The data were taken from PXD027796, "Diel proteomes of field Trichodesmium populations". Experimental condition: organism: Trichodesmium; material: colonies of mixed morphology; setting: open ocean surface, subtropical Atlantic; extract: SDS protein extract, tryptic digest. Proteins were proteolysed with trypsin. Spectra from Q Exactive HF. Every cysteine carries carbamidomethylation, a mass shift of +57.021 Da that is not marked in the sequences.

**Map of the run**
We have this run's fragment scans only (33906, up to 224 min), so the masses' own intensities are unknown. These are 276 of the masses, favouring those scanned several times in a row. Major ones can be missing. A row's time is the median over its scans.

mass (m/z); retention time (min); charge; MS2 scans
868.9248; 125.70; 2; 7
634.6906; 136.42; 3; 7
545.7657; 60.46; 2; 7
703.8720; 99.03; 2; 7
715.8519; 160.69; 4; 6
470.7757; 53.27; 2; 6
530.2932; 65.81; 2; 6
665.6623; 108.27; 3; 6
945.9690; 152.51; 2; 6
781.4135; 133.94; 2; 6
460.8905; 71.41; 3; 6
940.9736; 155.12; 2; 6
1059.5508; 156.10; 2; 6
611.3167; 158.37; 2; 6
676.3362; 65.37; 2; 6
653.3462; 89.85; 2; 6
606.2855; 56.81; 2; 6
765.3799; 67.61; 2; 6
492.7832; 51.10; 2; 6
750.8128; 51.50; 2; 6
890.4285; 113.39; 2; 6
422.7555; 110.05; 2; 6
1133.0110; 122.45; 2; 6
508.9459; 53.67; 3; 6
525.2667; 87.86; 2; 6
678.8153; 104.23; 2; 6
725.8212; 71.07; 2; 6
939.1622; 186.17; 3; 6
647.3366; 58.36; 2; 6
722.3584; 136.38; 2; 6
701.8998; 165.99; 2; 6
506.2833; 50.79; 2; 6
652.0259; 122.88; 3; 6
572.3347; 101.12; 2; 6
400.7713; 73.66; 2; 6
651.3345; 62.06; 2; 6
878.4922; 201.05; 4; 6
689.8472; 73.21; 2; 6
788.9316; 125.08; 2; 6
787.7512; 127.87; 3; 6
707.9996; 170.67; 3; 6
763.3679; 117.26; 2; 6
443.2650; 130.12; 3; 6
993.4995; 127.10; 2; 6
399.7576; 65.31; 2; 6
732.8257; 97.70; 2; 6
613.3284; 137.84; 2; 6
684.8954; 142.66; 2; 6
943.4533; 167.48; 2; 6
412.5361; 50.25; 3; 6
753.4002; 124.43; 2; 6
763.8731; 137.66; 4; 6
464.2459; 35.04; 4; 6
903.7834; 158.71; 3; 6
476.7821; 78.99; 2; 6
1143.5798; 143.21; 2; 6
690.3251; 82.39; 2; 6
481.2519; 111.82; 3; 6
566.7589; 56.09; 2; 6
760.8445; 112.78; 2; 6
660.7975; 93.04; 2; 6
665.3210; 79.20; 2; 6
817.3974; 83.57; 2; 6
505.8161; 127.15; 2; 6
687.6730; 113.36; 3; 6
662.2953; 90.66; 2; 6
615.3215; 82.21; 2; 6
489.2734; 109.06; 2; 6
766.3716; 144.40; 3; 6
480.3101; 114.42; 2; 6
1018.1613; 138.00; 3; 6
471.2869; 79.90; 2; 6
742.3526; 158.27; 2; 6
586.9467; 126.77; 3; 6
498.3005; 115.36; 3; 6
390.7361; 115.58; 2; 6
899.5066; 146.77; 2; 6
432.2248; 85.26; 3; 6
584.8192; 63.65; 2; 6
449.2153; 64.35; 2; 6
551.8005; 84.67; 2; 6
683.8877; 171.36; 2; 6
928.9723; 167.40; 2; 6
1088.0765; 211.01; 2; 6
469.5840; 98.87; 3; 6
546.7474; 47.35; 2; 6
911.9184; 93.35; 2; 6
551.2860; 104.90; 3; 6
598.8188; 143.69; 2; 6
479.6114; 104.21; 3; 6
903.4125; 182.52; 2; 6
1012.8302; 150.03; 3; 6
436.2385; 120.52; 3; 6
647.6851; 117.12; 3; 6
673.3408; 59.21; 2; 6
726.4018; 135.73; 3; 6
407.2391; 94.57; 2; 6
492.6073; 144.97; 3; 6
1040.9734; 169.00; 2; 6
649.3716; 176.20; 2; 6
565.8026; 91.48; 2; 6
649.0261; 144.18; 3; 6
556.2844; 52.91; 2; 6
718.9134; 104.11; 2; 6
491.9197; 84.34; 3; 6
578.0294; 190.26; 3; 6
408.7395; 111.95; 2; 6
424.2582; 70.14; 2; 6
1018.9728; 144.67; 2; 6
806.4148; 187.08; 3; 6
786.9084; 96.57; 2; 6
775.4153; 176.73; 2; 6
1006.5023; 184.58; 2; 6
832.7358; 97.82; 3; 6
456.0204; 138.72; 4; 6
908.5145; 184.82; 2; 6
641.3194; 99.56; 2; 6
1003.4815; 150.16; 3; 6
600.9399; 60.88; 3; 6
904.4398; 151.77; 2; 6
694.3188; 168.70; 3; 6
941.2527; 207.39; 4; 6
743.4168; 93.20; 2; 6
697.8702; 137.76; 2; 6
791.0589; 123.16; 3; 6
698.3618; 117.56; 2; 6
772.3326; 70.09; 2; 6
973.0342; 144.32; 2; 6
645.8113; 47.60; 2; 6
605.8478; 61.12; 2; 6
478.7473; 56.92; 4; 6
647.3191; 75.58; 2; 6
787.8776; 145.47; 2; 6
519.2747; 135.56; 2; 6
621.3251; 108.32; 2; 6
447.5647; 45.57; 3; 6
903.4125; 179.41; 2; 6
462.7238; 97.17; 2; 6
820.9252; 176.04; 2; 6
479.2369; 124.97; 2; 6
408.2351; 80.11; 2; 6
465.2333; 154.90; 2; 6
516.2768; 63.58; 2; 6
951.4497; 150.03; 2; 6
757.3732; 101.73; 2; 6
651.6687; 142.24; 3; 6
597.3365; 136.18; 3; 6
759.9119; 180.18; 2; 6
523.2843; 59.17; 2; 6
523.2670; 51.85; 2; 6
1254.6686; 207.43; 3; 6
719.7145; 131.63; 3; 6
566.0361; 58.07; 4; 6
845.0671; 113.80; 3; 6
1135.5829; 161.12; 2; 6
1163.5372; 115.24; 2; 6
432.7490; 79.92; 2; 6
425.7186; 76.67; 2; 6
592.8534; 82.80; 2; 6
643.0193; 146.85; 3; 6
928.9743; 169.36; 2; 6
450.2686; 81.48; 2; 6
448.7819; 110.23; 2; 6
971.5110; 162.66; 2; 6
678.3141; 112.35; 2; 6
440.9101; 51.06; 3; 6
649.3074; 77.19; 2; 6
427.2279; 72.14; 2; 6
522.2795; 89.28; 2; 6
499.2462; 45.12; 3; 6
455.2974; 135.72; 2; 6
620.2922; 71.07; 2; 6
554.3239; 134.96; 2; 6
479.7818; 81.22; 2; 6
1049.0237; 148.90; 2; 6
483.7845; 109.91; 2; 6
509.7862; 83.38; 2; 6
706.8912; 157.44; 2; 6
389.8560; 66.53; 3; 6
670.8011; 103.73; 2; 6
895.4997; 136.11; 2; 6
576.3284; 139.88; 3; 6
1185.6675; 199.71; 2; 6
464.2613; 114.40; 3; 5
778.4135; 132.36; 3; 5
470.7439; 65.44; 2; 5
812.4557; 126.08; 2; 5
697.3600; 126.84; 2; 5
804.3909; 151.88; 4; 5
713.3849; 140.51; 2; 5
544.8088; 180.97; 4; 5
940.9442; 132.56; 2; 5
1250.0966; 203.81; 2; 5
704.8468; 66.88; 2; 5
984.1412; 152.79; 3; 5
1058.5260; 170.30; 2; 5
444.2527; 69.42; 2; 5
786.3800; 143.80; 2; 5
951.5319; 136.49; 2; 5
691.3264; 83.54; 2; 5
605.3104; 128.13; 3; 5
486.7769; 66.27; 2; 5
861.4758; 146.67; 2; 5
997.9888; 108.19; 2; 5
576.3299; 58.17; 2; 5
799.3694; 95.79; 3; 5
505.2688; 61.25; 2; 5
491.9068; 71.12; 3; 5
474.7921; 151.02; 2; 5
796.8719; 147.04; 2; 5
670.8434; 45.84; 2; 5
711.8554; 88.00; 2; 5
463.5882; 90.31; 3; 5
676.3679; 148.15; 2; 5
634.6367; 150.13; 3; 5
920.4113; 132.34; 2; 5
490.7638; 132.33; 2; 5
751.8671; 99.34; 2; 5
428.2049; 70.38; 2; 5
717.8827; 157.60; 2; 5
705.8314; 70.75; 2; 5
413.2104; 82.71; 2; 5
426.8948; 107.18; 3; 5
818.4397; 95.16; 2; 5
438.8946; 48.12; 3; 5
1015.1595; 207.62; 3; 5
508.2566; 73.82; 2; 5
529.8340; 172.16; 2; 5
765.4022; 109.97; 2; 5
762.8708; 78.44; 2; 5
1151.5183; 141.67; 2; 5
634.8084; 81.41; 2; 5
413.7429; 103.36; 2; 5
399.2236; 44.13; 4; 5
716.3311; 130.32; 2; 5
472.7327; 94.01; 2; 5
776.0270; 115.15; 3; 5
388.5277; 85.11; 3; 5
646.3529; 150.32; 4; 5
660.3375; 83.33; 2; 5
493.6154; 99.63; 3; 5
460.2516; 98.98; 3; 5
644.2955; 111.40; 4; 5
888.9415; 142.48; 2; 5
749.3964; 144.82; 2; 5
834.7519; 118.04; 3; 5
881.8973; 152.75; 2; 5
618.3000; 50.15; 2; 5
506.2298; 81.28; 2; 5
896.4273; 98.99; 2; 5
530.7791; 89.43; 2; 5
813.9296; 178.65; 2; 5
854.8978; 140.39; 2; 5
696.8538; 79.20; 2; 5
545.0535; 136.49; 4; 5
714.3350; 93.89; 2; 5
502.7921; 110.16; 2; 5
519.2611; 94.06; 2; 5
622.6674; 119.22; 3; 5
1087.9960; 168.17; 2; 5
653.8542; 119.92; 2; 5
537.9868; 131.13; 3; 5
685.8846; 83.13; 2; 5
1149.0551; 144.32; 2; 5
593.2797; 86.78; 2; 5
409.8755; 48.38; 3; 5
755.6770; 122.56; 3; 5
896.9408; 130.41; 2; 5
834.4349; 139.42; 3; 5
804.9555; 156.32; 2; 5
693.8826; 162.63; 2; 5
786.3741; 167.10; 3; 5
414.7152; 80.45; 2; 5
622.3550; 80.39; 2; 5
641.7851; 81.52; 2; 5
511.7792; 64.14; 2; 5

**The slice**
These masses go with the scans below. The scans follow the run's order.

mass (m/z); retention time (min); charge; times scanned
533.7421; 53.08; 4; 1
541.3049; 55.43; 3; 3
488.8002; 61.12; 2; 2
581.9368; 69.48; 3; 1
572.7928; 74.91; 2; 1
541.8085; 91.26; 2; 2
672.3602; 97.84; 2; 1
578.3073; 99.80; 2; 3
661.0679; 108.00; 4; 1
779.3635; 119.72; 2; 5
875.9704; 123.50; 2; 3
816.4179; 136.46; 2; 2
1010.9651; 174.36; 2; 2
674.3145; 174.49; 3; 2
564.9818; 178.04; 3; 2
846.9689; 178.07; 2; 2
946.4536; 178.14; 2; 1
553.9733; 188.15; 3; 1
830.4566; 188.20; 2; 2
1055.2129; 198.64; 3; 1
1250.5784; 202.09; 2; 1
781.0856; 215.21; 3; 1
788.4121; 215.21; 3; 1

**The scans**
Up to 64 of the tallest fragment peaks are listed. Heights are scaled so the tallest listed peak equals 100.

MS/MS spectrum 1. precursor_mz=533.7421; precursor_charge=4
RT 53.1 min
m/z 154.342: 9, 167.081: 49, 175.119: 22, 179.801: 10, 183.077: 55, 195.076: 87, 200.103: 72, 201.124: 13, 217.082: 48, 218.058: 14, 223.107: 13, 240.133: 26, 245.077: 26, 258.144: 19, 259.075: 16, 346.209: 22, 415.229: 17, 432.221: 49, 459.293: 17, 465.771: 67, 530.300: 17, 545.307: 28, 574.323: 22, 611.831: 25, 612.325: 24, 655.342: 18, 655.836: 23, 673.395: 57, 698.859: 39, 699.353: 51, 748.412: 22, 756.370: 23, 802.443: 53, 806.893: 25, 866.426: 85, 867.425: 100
Suggested sequence: unidentified

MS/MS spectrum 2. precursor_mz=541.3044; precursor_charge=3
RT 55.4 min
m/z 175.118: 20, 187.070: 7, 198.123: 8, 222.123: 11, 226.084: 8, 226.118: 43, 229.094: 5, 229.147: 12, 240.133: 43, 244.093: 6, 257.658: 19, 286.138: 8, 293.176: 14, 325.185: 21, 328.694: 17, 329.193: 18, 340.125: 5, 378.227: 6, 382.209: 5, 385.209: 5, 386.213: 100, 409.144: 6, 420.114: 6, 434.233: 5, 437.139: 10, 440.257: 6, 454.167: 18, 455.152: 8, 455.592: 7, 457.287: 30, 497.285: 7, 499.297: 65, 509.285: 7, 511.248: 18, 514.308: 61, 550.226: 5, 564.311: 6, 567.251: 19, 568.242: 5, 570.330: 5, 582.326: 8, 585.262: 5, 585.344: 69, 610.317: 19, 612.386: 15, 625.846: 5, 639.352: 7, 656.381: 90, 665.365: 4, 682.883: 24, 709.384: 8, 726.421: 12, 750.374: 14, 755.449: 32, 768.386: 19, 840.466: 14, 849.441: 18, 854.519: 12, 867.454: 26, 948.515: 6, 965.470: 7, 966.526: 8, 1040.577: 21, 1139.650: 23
Suggested sequence: EKPQVGEVVQVGPGKA, 90%
Identified fragments: 656.38 y7, 328.69 y7++, 755.45 y8, 378.23 y8++, 854.52 y9, 1040.58 y11, 1139.65 y12, 570.33 y12++, 682.88 y14++, 455.59 y14+++, 582.33 b5, 639.35 b6, 768.39 b7, 867.45 b8, 434.23 b8++, 966.53 b9, 625.85 b12++, 240.13 b2-H2O, 564.31 b5-H2O, 750.37 b7-H2O, 849.44 b8-H2O, 948.52 b9-H2O, 665.37 b13-H2O++, 382.21 int(PQVG), 385.21 int(VGEV)

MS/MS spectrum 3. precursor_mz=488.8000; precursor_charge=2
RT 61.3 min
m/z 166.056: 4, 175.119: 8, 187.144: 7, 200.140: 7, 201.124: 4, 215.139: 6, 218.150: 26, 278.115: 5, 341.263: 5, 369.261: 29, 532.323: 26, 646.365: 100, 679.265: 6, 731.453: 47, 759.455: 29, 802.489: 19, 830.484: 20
Suggested sequence: R[+14.0157]VVYNLAK, 70%; alternatively RVIYNLAK, 15%
More than one peptide fits the precursor and some of the fragments.
Identified fragments under the best match: 218.15 y2, 369.26 b3, 532.32 b4, 646.37 b5, 759.46 b6, 830.48 b7, 200.14 y2-H2O, 201.12 y2-NH3, 341.26 a3, 731.45 a6, 802.49 a7, 278.12 int(YN)

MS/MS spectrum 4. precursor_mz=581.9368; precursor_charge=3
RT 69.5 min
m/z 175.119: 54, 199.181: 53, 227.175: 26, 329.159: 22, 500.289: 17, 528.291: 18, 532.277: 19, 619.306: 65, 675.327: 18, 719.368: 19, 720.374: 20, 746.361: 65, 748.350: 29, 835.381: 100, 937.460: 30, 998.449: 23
Suggested sequence: RGVNTM[+15.9949]AYSESEIDR, 99%
Identified fragments: 175.12 y1, 532.28 y4, 619.31 y5, 748.35 y6, 835.38 y7, 998.45 y8, 528.29 b5, 675.33 b6, 746.36 b7, 329.16 b6-H2O++

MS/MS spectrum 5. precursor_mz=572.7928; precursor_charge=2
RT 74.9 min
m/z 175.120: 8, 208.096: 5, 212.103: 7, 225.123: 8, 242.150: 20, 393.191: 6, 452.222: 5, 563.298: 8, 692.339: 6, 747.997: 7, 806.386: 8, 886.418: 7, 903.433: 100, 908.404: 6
Suggested sequence: IQPNEGISMR, 99%
Identified fragments: 175.12 y1, 393.19 y3, 563.30 y5, 692.34 y6, 806.39 y7, 903.43 y8, 452.22 y8++, 242.15 b2, 886.42 y8-NH3, 225.12 b2-NH3, 212.10 int(PN)

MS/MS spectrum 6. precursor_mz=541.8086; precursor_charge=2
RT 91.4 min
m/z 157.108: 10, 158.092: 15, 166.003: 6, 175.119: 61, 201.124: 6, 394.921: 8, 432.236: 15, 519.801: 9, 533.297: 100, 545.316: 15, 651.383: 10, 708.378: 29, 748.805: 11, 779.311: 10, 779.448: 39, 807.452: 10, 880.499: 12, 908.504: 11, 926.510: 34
Suggested sequence: unknown

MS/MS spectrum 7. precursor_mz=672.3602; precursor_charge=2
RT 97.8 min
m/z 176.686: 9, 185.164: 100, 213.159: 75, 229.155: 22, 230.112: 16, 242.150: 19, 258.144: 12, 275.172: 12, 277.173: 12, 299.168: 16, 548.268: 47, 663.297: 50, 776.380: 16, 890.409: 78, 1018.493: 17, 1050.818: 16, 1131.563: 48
Suggested sequence: VLLQNLDSGEQK, 99%
Identified fragments: 275.17 y2, 548.27 y5, 663.30 y6, 776.38 y7, 1018.49 y9, 1131.56 y10, 213.16 b2, 258.14 y2-NH3, 185.16 a2, 242.15 int(LQ)

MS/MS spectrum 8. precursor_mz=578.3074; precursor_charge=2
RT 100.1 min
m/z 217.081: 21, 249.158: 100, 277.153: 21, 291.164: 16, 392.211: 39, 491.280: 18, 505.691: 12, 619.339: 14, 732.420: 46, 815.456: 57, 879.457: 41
Suggested sequence: YLM[+15.9949]LQVTGSK, 99%
Identified fragments: 291.16 y3, 392.21 y4, 491.28 y5, 619.34 y6, 732.42 y7, 879.46 y8, 277.15 b2, 815.46 y8-CH4SO, 249.16 a2

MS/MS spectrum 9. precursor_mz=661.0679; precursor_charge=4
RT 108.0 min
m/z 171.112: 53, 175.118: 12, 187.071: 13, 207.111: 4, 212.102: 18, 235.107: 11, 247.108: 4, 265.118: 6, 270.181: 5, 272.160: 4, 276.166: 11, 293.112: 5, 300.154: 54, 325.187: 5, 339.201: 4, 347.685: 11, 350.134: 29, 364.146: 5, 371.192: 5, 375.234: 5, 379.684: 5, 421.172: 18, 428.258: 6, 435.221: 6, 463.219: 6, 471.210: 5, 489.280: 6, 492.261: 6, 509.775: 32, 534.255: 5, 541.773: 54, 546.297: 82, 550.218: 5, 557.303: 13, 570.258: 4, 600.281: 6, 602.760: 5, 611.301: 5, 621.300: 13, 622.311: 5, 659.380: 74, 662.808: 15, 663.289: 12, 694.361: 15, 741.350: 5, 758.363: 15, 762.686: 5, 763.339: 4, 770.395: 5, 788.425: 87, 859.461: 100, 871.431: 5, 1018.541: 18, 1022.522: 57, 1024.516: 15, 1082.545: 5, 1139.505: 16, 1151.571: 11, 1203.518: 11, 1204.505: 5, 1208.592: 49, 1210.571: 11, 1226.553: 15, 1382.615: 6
Suggested sequence: LGVSPM[+15.9949]RPEGQEFDPNLHEAVM[+15.9949]R, 90%
Identified fragments: 175.12 y1, 492.26 y4, 621.30 y5, 758.36 y6, 379.68 y6++, 871.43 y7, 1082.55 y9, 541.77 y9++, 171.11 b2, 270.18 b3, 428.26 y4-CH4SO, 557.30 y5-CH4SO, 694.36 y6-CH4SO, 347.69 y6-CH4SO++, 1018.54 y9-CH4SO, 509.78 y9-CH4SO++, 339.20 b4-H2O, 1022.52 b10-H2O, 300.15 int(EAV), 325.19 int(PNL)

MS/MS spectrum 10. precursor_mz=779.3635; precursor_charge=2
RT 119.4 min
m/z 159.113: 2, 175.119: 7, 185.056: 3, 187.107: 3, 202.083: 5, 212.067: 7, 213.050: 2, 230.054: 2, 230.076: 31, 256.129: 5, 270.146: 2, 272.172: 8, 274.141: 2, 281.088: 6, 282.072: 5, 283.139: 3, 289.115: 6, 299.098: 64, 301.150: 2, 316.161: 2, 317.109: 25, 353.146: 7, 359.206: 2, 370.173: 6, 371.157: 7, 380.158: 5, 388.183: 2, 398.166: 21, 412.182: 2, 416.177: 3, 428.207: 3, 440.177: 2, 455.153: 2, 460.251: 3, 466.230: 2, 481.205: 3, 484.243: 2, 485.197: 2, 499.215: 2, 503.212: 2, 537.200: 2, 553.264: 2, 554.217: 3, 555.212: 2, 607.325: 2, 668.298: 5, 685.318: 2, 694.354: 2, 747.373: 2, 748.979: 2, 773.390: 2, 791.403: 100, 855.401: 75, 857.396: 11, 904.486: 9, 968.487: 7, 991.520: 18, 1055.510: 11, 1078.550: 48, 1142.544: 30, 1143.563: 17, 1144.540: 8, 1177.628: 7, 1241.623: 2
Suggested sequence: DNSVSSLPSFTTM[+15.9949]R, 99%
Identified fragments: 175.12 y1, 855.40 y7, 428.21 y7++, 968.49 y8, 1055.51 y9, 1142.54 y10, 1241.62 y11, 230.08 b2, 317.11 b3, 416.18 b4, 503.21 b5, 359.21 y3-CH4SO, 460.25 y4-CH4SO, 694.35 y6-CH4SO, 791.40 y7-CH4SO, 904.49 y8-CH4SO, 991.52 y9-CH4SO, 1078.55 y10-CH4SO, 1177.63 y11-CH4SO, 212.07 b2-H2O, 213.05 b2-NH3, 299.10 b3-H2O, 398.17 b4-H2O, 485.20 b5-H2O, 685.32 b7-H2O, 202.08 a2, 289.12 a3, 388.18 a4, 159.11 int(SV-CO), 187.11 int(SV), 256.13 int(SVS-H2O), 274.14 int(SVS), 283.14 int(NSV-H2O), 301.15 int(NSV)

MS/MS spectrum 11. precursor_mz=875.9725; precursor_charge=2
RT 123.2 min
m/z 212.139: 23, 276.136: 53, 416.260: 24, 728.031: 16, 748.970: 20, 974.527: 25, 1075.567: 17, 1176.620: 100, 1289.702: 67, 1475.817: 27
Suggested sequence: M[+15.9949]KSVLTTTIASADLGGR[+14.0157], 30%; alternatively M[+15.9949]KSVLTTTIASAD[+14.0157]LGGR, 10%
The fragments leave the site open.
Identified fragments under the best match: 416.26 y4, 974.53 y10, 1075.57 y11, 1176.62 y12, 1289.70 y13, 1475.82 y15, 276.14 b2, 212.14 b2-CH4SO

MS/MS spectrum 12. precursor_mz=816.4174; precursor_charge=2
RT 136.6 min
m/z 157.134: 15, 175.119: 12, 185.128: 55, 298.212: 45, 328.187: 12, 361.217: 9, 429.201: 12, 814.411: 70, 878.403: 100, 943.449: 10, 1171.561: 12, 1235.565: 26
Suggested sequence: AILVDLEPGTM[+15.9949]DSVR, 90%
Identified fragments: 175.12 y1, 361.22 y3, 878.40 y8, 1235.57 y11, 185.13 b2, 298.21 b3, 814.41 y8-CH4SO, 943.45 y9-CH4SO, 1171.56 y11-CH4SO, 157.13 a2, 328.19 int(LVD)

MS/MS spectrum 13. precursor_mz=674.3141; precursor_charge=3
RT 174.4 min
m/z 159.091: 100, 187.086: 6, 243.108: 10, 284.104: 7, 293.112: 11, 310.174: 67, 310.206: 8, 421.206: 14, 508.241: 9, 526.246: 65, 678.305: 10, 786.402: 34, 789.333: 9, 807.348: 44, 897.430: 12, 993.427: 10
Suggested sequence: GAKYEEEWNQLFSEYK, 90%
Identified fragments: 310.17 y2, 526.25 y4, 786.40 y6, 678.31 b6, 807.35 b7, 993.43 b8, 421.21 y3-H2O, 508.24 y4-H2O, 897.43 y7-NH3, 789.33 b7-H2O, 243.11 int(NQ), 293.11 int(YE), 159.09 imm W

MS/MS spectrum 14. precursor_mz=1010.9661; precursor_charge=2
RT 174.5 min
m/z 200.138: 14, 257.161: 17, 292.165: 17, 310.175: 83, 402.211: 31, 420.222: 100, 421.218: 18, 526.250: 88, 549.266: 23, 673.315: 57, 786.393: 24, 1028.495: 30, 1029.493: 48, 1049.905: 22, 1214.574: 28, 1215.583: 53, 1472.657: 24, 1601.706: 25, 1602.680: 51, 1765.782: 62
The same neutral mass as scan 13, in a different charge state and at about the same time. The peaks in common include scan 13's y2, y4 and y6.
Suggested sequence: GAKYEEEWNQLFSEYK, 99%
Identified fragments: 310.18 y2, 526.25 y4, 673.32 y5, 786.39 y6, 1028.50 y8, 1214.57 y9, 1472.66 y11, 1601.71 y12, 257.16 b3, 420.22 b4, 549.27 b5, 292.17 y2-H2O, 402.21 b4-H2O, 200.14 int(AK)

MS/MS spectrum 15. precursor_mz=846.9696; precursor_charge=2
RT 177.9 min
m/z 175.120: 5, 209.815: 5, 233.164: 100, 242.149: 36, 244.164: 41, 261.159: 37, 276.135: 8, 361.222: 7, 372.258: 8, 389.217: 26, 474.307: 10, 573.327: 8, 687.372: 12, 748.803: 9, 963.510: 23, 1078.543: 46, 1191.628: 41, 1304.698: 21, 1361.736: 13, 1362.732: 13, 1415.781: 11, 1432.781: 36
Suggested sequence: FIAGLLDYLNNSKPK, 99%
Identified fragments: 244.16 y2, 372.26 y3, 573.33 y5, 687.37 y6, 963.51 y8, 1078.54 y9, 1191.63 y10, 1304.70 y11, 1361.74 y12, 1432.78 y13, 261.16 b2, 389.22 b4, 233.16 a2, 361.22 a4, 242.15 int(IAG), 1362.73 y12 isotope

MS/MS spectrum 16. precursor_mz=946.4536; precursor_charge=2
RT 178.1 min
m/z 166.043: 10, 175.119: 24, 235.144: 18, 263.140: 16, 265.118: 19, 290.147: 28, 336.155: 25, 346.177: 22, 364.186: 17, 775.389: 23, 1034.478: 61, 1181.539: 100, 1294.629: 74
Suggested sequence: unidentified

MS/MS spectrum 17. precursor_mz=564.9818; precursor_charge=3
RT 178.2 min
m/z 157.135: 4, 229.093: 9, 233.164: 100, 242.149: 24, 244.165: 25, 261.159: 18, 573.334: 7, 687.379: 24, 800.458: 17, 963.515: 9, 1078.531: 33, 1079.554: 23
The same neutral mass as scan 15, at another charge and at about the same time. The peaks in common include scan 15's b2, y2, y5, y6 and y8.
Suggested sequence: FIAGLLDYLNNSKPK, 99%
Identified fragments: 244.17 y2, 573.33 y5, 687.38 y6, 800.46 y7, 963.52 y8, 261.16 b2, 233.16 a2, 229.09 int(NN), 242.15 int(IAG)

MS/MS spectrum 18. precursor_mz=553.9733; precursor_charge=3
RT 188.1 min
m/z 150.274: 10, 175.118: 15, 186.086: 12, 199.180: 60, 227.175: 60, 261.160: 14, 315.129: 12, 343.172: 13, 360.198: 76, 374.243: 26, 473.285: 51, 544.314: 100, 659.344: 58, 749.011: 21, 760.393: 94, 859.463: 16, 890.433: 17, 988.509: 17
Suggested sequence: unknown

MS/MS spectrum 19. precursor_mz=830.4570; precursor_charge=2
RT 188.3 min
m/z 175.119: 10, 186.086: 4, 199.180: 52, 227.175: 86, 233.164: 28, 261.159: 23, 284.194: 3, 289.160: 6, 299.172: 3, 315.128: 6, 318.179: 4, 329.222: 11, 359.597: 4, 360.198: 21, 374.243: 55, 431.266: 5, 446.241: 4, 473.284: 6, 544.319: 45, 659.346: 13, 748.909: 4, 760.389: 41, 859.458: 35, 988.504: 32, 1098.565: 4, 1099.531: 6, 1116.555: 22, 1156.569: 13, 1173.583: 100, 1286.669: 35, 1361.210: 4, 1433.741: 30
Suggested sequence: unidentified

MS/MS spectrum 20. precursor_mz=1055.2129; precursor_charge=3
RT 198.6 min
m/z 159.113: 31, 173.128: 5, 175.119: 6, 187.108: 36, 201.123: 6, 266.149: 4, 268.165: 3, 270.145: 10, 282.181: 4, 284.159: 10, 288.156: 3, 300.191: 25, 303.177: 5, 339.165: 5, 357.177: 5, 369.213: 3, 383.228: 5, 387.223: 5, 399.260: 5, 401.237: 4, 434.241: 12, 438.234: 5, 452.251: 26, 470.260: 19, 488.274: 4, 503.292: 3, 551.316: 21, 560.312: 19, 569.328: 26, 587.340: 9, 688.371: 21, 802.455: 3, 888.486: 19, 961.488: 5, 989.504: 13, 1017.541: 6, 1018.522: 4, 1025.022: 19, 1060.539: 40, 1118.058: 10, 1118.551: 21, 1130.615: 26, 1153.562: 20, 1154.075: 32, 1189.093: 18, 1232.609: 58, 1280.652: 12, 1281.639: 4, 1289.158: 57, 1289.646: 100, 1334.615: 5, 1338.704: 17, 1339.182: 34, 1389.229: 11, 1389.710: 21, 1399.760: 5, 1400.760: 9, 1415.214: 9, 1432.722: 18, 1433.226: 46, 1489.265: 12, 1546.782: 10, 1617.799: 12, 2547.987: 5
Suggested sequence: unidentified

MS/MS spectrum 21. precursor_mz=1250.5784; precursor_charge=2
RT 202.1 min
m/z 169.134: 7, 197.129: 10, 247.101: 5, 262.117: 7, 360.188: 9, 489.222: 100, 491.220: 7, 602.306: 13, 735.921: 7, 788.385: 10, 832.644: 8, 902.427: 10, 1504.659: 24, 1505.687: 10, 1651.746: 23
Suggested sequence: NFDPVYLFDEGSTINWIPCGR, 90%
Identified fragments: 489.22 y4, 602.31 y5, 788.39 y6, 902.43 y7, 1651.75 y14, 262.12 b2, 169.13 int(PV-CO), 197.13 int(PV), 360.19 int(PVY)

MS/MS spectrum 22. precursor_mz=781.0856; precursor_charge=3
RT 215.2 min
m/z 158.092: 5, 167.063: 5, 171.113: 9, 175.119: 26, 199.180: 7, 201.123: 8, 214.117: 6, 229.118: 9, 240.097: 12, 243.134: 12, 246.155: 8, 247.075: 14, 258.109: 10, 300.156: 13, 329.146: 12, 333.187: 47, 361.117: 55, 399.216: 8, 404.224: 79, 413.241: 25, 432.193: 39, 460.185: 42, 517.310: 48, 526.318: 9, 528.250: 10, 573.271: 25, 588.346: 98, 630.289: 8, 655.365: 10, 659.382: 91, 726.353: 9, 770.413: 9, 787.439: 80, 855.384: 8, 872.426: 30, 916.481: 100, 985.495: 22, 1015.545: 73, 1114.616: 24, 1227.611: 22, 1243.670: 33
Suggested sequence: MDNVIGLEIIEVVEQAAIASAR, 99%
Identified fragments: 175.12 y1, 246.16 y2, 333.19 y3, 404.22 y4, 517.31 y5, 588.35 y6, 659.38 y7, 787.44 y8, 916.48 y9, 1015.55 y10, 1114.62 y11, 1243.67 y12, 247.08 b2, 361.12 b3, 460.19 b4, 573.27 b5, 630.29 b6, 872.43 b8, 985.50 b9, 158.09 y1-NH3, 770.41 y8-NH3, 726.35 b7-NH3, 855.38 b8-NH3, 432.19 a4, 171.11 int(IG), 201.12 int(EV-CO), 214.12 int(NV), 229.12 int(EV), 240.10 int(EQ-H2O), 243.13 int(LE), 258.11 int(EQ), 300.16 int(GLE), 329.15 int(DNV), 413.24 int(IGLE)

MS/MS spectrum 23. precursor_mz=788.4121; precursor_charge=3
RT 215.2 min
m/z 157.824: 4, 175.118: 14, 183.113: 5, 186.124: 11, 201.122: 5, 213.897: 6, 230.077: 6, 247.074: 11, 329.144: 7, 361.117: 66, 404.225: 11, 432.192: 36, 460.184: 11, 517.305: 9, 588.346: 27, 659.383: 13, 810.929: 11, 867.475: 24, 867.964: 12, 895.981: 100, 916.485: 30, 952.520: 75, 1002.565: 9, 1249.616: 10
Relative to scan 22, this peptide measures about 21.98 Da heavier. Recurring here: that scan's b3, b4, y1, y4, y5, y6, y7 and y9.
Suggested sequence: MDNVIGLEIIEVVEQAAIASAR with a sodium ion in place of a proton (+21.982 Da); the site is not settled, 90%
Identified fragments: 175.12 y1, 404.23 y4, 517.31 y5, 588.35 y6, 659.38 y7, 916.49 y9, 810.93 y15++, 867.48 y16++, 895.98 y17++, 952.52 y18++, 247.07 b2, 361.12 b3, 460.18 b4, 1249.62 b11, 432.19 a4, 230.08 int(DN), 329.14 int(DNV)

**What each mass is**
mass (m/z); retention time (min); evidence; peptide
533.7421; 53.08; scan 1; unassigned
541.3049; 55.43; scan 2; EKPQVGEVVQVGPGKA
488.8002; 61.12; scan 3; R[+14.0157]VVYNLAK (uncertain)
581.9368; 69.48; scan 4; RGVNTM[+15.9949]AYSESEIDR
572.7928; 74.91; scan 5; IQPNEGISMR
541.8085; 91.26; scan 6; unassigned
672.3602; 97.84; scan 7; VLLQNLDSGEQK
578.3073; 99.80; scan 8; YLM[+15.9949]LQVTGSK
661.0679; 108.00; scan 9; LGVSPM[+15.9949]RPEGQEFDPNLHEAVM[+15.9949]R
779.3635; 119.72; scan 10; DNSVSSLPSFTTM[+15.9949]R
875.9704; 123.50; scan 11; M[+15.9949]KSVLTTTIASADLGGR[+14.0157] (only a guess)
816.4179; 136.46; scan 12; AILVDLEPGTM[+15.9949]DSVR
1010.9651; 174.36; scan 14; GAKYEEEWNQLFSEYK
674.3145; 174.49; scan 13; GAKYEEEWNQLFSEYK
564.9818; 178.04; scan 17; FIAGLLDYLNNSKPK
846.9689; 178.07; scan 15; FIAGLLDYLNNSKPK
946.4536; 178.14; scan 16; unassigned
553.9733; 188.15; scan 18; unassigned
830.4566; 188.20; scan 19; unassigned
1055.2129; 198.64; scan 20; unassigned
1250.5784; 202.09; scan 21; NFDPVYLFDEGSTINWIPCGR
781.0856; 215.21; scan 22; MDNVIGLEIIEVVEQAAIASAR
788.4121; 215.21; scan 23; MDNVIGLEIIEVVEQAAIASAR + a sodium ion in place of a proton (+21.982 Da) (site open)